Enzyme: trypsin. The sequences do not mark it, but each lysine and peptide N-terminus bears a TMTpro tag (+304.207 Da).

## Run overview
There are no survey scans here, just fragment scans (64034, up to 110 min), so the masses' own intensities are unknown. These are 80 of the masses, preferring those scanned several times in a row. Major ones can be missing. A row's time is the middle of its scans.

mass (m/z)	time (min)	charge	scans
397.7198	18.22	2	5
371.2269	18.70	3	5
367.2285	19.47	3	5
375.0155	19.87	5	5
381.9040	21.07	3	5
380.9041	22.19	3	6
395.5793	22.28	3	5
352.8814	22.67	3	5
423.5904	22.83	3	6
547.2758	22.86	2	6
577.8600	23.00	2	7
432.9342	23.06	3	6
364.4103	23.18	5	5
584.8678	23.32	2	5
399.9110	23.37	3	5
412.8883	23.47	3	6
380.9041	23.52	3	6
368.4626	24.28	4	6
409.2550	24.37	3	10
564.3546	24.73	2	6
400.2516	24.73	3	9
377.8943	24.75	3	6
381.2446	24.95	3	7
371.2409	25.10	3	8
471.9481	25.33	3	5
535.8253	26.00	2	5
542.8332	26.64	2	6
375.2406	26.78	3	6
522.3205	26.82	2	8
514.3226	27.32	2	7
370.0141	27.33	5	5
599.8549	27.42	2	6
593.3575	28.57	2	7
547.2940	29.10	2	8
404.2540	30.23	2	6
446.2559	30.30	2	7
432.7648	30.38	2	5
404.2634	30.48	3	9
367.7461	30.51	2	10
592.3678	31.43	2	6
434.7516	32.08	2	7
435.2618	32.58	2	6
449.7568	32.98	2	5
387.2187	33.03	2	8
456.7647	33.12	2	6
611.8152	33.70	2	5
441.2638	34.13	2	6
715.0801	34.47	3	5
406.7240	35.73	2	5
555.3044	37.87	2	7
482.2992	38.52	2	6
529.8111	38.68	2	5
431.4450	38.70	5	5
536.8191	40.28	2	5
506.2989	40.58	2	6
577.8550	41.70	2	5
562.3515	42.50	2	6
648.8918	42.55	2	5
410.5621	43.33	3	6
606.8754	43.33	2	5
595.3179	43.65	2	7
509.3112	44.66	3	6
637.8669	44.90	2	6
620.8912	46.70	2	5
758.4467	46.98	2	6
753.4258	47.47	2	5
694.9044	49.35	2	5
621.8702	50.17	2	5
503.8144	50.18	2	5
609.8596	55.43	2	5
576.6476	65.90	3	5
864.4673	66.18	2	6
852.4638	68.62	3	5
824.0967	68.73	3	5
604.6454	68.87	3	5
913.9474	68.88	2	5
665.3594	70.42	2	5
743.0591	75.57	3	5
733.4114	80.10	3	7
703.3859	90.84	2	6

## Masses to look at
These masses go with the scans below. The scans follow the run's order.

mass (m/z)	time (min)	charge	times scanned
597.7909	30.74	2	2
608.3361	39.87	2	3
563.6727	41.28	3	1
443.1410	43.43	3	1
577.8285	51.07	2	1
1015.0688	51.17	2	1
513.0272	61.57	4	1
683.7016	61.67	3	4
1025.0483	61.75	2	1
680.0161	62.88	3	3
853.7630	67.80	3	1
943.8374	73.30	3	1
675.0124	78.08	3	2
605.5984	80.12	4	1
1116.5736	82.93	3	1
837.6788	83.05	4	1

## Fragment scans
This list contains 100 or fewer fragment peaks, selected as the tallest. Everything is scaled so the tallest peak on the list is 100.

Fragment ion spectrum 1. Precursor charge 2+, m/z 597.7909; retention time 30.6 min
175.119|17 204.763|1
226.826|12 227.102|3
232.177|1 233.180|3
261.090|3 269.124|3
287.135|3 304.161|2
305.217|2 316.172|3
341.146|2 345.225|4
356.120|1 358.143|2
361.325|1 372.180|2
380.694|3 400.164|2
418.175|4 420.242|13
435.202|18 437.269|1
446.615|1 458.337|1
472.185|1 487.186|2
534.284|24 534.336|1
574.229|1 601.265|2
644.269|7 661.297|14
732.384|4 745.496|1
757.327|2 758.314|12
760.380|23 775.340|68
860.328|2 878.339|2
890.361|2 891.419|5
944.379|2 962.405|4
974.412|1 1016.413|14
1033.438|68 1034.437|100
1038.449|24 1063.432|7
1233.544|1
Candidate: DNPEMER
How sure: confident
Fragment assignments: 775.340: y6; 534.284: b2; 760.380: b4; 435.202: y3; 175.119: y1; 661.297: y5; 420.242: b1; 758.314: y6-NH3; 644.269: y5-NH3; 891.419: b5; 732.384: a4; 418.175: y3-NH3; 261.090: internal EM; 287.135: y2-NH3; 227.102: internal PE; 487.186: internal PEME; 304.161: y2; 358.143: internal PEM; 305.217: intact tag; 341.146: internal NPE; 757.327: y6-H2O; 472.185: internal NPEM

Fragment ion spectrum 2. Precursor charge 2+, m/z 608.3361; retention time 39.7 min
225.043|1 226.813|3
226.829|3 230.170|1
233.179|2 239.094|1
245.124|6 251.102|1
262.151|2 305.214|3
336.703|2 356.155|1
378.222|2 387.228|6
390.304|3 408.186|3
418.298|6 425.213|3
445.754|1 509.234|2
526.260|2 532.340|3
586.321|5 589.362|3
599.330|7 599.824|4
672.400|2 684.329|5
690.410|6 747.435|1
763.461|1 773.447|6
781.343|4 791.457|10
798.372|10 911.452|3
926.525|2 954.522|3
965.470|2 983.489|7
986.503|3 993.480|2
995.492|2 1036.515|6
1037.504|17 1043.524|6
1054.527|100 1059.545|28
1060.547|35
Candidate: LNGTTYSR
How sure: confident
Fragment assignments: 791.457: b5; 798.372: y7; 599.330: precursor-H2O(2+); 690.410: b4; 418.298: b1; 773.447: b5-H2O; 245.124: y2-NH3; 684.329: y6; 599.824: precursor-NH3(2+); 781.343: y7-NH3; 954.522: b6; 305.214: intact tag; 532.340: b2; 425.213: y3; 408.186: y3-NH3; 589.362: b3; 390.304: a1; 262.151: y2; 672.400: b4-H2O; 926.525: a6; 509.234: y4-NH3; 526.260: y4; 763.461: a5

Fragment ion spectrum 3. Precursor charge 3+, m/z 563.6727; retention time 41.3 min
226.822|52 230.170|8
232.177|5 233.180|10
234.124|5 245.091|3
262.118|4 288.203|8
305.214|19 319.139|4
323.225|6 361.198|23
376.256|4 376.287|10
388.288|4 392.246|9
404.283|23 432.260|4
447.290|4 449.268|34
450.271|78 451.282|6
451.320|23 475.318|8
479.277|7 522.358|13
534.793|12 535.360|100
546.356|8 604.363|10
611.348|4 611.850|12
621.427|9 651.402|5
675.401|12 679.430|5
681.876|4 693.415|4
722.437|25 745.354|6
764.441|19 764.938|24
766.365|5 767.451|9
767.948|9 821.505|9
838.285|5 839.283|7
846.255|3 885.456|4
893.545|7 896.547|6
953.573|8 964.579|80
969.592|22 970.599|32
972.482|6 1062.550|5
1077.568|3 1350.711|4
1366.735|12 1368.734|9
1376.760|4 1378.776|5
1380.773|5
Candidate: unknown

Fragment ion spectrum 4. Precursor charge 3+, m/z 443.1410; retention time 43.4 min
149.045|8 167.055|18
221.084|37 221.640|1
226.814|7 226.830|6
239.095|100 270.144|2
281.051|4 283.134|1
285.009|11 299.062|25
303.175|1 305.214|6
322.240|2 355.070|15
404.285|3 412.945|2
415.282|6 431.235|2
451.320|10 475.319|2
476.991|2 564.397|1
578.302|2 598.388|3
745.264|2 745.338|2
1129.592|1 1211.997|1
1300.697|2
Candidate: unknown

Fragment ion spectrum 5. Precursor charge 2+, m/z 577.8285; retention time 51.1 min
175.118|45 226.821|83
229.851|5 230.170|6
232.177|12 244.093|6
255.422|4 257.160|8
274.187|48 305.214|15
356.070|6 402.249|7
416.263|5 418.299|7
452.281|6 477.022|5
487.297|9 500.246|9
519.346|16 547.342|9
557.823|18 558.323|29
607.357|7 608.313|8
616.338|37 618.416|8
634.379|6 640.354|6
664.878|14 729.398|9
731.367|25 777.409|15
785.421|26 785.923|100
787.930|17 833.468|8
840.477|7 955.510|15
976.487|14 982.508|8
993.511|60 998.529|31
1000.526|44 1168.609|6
Candidate: LESAQFR
How sure: probable
Fragment assignments: 175.118: y1; 519.346: a2; 305.214: intact tag; 547.342: b2; 833.468: b5; 608.313: y5; 418.299: b1; 634.379: b3

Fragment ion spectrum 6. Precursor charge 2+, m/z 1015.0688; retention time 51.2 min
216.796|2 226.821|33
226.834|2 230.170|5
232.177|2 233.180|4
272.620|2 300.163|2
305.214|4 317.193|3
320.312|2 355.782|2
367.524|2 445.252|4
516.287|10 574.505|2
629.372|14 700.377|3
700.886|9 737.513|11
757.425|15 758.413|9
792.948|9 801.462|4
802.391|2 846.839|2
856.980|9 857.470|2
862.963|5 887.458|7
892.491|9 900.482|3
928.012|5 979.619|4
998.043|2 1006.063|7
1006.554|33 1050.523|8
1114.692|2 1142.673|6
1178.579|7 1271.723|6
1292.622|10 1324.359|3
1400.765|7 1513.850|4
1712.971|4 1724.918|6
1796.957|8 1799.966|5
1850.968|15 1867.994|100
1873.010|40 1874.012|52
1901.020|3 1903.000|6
Candidate: KNQYEEIAQAAR
How sure: confident
Fragment assignments: 1006.554: precursor-NH3(2+); 757.425: b7(2+); 629.372: y6; 737.513: b1; 1292.622: y11; 516.287: y5; 758.413: y7; 700.886: b6(2+); 856.980: b9(2+); 892.491: b10(2+); 792.948: b8(2+); 1050.523: y9; 1400.765: b6; 1006.063: precursor-H2O(2+); 1178.579: y10; 887.458: y8; 1271.723: b5; 1142.673: b4; 928.012: b11(2+); 305.214: intact tag; 979.619: b3; 1513.850: b7; 445.252: y4; 317.193: y3; 300.163: y3-NH3; 1114.692: a4

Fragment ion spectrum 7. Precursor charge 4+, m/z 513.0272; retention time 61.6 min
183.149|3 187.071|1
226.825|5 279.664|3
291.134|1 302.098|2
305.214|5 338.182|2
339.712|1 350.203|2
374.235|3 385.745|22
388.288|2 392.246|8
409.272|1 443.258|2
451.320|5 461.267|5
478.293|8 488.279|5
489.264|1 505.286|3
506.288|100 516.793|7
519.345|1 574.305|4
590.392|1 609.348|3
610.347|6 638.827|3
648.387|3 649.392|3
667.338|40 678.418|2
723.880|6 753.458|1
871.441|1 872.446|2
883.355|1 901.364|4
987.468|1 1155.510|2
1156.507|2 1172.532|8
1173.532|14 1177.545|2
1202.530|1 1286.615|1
Candidate: SNPLGEDFDYRK
How sure: confident
Fragment assignments: 506.288: b2; 667.338: y8(2+); 385.745: y3(2+); 392.246: b1; 478.293: a2; 516.793: y5(2+); 723.880: y9(2+); 451.320: y1; 305.214: intact tag; 488.279: b2-H2O; 574.305: y6(2+); 638.827: y7(2+); 443.258: y4(2+); 302.098: internal GED; 590.392: y2-NH3; 489.264: b2-NH3; 187.071: internal GE; 753.458: y3-NH3

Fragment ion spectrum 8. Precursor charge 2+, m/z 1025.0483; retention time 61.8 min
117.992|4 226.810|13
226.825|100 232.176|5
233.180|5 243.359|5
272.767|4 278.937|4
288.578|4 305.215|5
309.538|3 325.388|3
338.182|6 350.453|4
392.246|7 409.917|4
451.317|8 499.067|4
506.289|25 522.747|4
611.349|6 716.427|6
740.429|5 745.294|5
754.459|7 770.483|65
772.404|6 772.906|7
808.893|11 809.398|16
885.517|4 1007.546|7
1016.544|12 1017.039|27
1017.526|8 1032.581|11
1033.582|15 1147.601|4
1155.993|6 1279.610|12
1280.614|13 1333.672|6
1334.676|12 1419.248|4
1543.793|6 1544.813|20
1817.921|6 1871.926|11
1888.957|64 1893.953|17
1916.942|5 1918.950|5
The same neutral mass as scan 7, in a different charge state and at about the same time. Recurring here: scan 7's b1, b2 and y1.
Candidate: SNPLGEDFDYRK
How sure: confident
Fragment assignments: 770.483: y3; 1017.039: precursor-NH3(2+) iso1; 506.289: b2; 1280.614: b9 iso1; 1279.610: b9; 1016.544: precursor-NH3(2+); 1032.581: y5; 1017.526: b7; 451.317: y1; 772.906: y10(2+) iso1; 392.246: b1; 716.427: b4; 1333.672: y8; 1543.793: y10; 772.404: y10(2+); 305.215: intact tag; 1147.601: y6; 885.517: y4

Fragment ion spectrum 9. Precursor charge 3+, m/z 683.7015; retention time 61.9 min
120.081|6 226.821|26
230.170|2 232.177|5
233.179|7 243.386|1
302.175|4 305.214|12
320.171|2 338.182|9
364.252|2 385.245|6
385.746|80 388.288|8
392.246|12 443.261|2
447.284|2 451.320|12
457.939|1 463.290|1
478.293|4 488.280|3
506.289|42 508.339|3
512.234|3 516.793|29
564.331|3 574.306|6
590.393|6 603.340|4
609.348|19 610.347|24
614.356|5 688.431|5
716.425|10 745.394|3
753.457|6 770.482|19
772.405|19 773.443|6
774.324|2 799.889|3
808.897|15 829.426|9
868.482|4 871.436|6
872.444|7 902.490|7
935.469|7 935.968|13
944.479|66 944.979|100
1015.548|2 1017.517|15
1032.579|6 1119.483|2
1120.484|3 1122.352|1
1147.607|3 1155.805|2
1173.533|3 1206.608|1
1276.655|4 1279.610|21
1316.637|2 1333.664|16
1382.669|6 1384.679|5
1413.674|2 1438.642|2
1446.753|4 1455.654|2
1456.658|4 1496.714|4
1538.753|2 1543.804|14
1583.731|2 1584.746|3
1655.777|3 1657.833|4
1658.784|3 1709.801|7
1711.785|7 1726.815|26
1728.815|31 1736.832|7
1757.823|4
The same neutral mass as scan 8, at another charge and at about the same time. The peaks in common include that scan's b9, y1, y3, y5, y6, y8, y10 and y10(2+).
Candidate: SNPLGEDFDYRK
How sure: confident
Fragment assignments: 385.746: y3(2+); 506.289: b2; 516.793: y5(2+); 1279.610: b9; 770.482: y3; 772.405: y10(2+); 1333.664: y8; 1017.517: b7; 1543.804: y10; 451.320: y1; 392.246: b1; 305.214: intact tag; 716.425: b4; 829.426: y11(2+); 902.490: b6; 590.393: y2-NH3; 120.081: Imm-F; 574.306: y6(2+); 773.443: b5; 753.457: y3-NH3; 1032.579: y5; 688.431: a4; 603.340: b3; 1657.833: y11; 868.482: y4-NH3; 478.293: a2; 1276.655: y7; 1446.753: y9; 1147.607: y6; 512.234: internal PLGED; 488.280: b2-H2O; 799.889: b11(2+); 320.171: internal YR; 364.252: a1; 1316.637: y8-NH3; 443.261: y4(2+); 1015.548: y5-NH3

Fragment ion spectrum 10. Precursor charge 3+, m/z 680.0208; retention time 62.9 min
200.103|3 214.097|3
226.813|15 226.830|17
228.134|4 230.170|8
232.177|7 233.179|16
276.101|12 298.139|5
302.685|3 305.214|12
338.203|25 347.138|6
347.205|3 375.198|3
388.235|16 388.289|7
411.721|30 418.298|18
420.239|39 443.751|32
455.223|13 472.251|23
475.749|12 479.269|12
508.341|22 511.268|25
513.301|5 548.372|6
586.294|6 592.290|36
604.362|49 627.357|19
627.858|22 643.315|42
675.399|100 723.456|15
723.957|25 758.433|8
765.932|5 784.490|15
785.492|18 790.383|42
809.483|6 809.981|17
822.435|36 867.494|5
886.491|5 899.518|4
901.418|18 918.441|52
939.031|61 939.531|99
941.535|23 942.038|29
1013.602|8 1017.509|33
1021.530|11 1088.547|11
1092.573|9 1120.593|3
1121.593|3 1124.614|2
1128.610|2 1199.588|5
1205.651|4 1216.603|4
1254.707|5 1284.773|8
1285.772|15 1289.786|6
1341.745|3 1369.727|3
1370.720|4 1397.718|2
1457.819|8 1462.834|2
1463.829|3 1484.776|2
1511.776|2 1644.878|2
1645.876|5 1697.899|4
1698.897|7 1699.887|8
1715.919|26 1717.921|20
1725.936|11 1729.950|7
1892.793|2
Candidate: LGEAM[+15.9949]QAVQFGNPAER
How sure: probable
Fragment assignments: 675.399: b4; 918.441: y8; 604.362: b3; 643.315: y6; 790.383: y7; 822.435: b5; 1017.509: y9; 472.251: y4; 418.298: b1; 901.418: y8-NH3; 455.223: y4-NH3; 305.214: intact tag; 1088.547: y10; 1021.530: b7; 758.433: b5-CH4SO; 586.294: y5; 347.138: internal AM[+15.9949]Q; 886.491: b6-CH4SO; 298.139: internal PAE; 1199.588: y11-NH3; 1216.603: y11; 375.198: y3; 1121.593: b8 iso1; 1120.593: b8

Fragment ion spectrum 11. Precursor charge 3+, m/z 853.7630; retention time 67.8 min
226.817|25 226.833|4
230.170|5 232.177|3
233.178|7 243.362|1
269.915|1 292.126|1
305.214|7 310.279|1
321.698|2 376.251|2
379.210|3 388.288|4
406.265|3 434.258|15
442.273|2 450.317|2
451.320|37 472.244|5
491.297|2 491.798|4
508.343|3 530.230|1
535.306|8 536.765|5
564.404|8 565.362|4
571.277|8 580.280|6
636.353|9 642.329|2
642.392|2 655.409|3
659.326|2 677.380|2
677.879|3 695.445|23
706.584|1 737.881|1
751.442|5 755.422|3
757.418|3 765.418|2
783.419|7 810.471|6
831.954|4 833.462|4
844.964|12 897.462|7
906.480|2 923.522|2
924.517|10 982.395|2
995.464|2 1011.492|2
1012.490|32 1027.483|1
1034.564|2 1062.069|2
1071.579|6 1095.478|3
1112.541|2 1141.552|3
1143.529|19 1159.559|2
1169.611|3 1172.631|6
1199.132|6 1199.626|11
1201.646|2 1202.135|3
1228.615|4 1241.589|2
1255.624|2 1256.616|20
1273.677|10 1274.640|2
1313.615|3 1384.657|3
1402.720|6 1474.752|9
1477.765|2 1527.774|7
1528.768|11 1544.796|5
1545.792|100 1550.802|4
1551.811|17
Candidate: HTVDADESWYQTAWNK
How sure: probable
Fragment assignments: 451.320: y1; 571.277: b8-H2O(2+); 305.214: intact tag; 580.280: b8(2+); 751.442: y3; 536.765: b7(2+); 472.244: b6(2+); 565.362: y2; 757.418: b4; 1141.552: b8-H2O; 379.210: b4(2+); 1034.564: y6-NH3; 642.392: b3; 1159.559: b8; 321.698: b3(2+); 442.273: b1; 923.522: y5

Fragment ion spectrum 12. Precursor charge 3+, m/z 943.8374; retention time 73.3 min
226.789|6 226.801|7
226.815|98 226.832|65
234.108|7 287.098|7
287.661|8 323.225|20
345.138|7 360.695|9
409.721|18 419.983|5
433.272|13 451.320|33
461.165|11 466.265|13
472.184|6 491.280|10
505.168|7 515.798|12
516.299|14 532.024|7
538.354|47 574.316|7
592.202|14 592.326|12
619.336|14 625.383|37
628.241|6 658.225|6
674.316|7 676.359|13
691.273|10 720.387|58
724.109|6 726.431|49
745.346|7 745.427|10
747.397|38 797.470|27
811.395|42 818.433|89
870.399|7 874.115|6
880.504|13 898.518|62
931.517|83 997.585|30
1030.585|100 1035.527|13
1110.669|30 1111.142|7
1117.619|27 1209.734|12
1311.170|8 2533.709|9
Candidate: QADGAALVSSGNNMVLVTATSSK
How sure: probable
Fragment assignments: 1030.585: b8; 818.433: b6; 931.517: b7; 898.518: y6; 726.431: y4; 538.354: y2; 747.397: b5; 625.383: y3; 451.320: y1; 997.585: y7; 1110.669: y8; 1117.619: b9; 797.470: y5; 619.336: b3; 880.504: y6-H2O; 433.272: b1; 676.359: b4; 1209.734: y9

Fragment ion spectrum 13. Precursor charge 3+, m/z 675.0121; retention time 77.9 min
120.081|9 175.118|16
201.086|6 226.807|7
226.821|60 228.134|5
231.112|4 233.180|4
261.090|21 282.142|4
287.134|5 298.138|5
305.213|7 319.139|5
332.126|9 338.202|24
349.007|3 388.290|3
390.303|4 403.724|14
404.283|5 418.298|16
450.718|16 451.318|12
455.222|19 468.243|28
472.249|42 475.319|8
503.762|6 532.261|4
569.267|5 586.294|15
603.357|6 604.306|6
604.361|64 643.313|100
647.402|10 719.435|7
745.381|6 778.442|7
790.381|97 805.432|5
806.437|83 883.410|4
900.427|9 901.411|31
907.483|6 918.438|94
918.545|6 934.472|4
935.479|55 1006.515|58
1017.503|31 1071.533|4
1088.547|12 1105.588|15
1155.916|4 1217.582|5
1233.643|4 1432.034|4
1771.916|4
Relative to scan 10, this peptide measures about 15.03 Da lighter. Recurring here: that scan's b3, y4, y5, y6, y7, y8, y9 and y10. Shifted by that mass: that scan's b7 to 1006.515, b8 to 1105.588.
Candidate: LGEAMQ[+0.9840]AVQFGNPAER
How sure: confident
Fragment assignments: 643.313: y6; 790.381: y7; 918.438: y8; 806.437: b5; 604.361: b3; 1006.515: b7; 935.479: b6; 472.249: y4; 901.411: y8-NH3; 1017.503: y9; 261.090: internal MQ[+0.9840]; 455.222: y4-NH3; 418.298: b1; 450.718: y8-H2O(2+); 175.118: y1; 586.294: y5; 1105.588: b8; 1088.547: y10; 900.427: y8-H2O; 332.126: internal EAM; 120.081: Imm-F; 475.319: b2; 778.442: a5; 305.213: intact tag; 907.483: a6; 201.086: internal EA; 287.134: y2-NH3; 228.134: internal VQ; 1217.582: y11; 569.267: y5-NH3; 298.138: internal PAE; 319.139: internal FGN; 1233.643: b9; 390.303: a1

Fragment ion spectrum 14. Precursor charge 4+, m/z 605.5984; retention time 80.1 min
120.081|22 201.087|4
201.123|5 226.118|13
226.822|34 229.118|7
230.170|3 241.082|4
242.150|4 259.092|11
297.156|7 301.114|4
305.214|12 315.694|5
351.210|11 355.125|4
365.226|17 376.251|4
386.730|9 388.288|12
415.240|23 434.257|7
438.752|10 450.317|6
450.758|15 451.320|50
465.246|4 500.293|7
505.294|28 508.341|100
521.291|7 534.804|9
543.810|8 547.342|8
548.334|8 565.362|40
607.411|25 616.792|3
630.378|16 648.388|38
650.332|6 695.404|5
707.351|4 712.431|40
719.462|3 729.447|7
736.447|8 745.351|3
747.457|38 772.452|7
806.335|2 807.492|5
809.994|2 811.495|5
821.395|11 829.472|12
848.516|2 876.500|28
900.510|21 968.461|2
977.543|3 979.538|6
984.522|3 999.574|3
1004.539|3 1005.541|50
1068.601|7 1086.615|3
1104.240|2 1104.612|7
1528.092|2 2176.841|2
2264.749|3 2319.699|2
Candidate: AEVPAGAVSLLQGDAEVGK
How sure: confident
Fragment assignments: 508.341: y2; 451.320: y1; 505.294: b2; 607.411: y3; 900.510: b7; 226.118: internal PAG; 305.214: intact tag; 829.472: b6; 736.447: y4; 772.452: b5; 1068.601: b9-H2O; 297.156: internal PAGA; 979.538: y7; 807.492: y5; 376.251: b1; 301.114: internal QGD; 999.574: b8; 1086.615: b9

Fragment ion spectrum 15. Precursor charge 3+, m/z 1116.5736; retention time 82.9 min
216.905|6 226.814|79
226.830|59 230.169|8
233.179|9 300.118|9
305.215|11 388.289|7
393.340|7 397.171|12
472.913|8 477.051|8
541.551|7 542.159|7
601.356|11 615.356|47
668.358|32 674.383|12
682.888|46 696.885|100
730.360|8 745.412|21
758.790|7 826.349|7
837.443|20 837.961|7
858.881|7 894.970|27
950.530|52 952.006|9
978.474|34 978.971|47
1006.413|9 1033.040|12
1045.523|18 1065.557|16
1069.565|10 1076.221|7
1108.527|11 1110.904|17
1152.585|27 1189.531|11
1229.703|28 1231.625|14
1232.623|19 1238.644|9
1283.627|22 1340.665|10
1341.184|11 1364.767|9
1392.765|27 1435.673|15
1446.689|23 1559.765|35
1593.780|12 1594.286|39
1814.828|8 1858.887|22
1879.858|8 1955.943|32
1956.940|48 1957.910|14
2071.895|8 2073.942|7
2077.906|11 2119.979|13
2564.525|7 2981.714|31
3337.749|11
Candidate: TFDKEYPPSDLYMSDLYGTEIVR
How sure: confident
Fragment assignments: 696.885: b6(2+); 950.530: y8; 1956.940: y17 iso1; 615.356: b5(2+); 978.971: y17(2+) iso1; 1559.765: y13; 978.474: y17(2+); 668.358: b3; 1955.943: y17; 1229.703: b5; 894.970: b10(2+); 1392.765: b6; 1152.585: y10; 1446.689: y12; 1283.627: y11; 1858.887: y16; 745.412: b7(2+); 837.443: y7; 1110.904: precursor-NH3(3+); 1065.557: y9; 1033.040: b12(2+); 674.383: y6; 397.171: internal PPSD; 305.215: intact tag; 1340.665: y20(2+); 300.118: internal PSD; 1364.767: a6
Probably mixed in: DYTDNEFPFAPNWTGR (2+), giving 730.360: y6; 1045.523: y9; 1189.531: b7; 1435.673: y12

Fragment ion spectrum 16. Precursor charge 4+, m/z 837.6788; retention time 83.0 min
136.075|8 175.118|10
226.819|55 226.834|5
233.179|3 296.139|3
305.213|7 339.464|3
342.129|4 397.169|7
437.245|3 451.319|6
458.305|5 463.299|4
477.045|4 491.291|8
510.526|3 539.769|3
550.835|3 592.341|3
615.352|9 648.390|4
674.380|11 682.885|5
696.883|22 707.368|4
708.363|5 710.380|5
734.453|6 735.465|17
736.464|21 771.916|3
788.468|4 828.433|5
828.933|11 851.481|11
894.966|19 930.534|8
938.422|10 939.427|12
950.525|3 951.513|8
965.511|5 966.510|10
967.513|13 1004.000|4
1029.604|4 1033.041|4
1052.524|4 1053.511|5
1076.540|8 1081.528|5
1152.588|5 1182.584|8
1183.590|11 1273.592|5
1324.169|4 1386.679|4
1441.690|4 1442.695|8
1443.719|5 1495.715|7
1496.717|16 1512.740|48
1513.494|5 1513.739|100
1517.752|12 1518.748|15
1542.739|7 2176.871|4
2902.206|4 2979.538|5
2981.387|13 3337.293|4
Same neutral mass as scan 15, in a different charge state and at about the same time. Shared peaks include that scan's b5(2+), b6(2+), b10(2+), b12(2+), y6, y8 and y10.
Candidate: TFDKEYPPSDLYMSDLYGTEIVR
How sure: probable
Fragment assignments: 696.883: b6(2+); 894.966: b10(2+); 828.933: b9-NH3(2+); 674.380: y6; 175.118: y1; 615.352: b5(2+); 136.075: Imm-Y; 951.513: b11(2+); 1542.739: y13-NH3; 305.213: intact tag; 1152.588: y10; 1033.041: b12(2+); 550.835: b4(2+); 950.525: y8

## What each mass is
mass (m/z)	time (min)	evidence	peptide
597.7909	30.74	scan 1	DNPEMER
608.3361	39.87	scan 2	LNGTTYSR
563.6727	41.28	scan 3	unlabelled
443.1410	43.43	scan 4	unlabelled
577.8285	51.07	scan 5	LESAQFR
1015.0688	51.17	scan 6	KNQYEEIAQAAR
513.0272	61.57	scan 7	SNPLGEDFDYRK
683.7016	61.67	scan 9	SNPLGEDFDYRK
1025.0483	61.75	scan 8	SNPLGEDFDYRK
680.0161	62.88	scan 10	LGEAM[+15.9949]QAVQFGNPAER
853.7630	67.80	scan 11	HTVDADESWYQTAWNK
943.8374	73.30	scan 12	QADGAALVSSGNNMVLVTATSSK
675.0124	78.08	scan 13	LGEAMQ[+0.9840]AVQFGNPAER
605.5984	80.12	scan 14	AEVPAGAVSLLQGDAEVGK
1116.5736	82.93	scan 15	TFDKEYPPSDLYMSDLYGTEIVR
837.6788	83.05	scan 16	TFDKEYPPSDLYMSDLYGTEIVR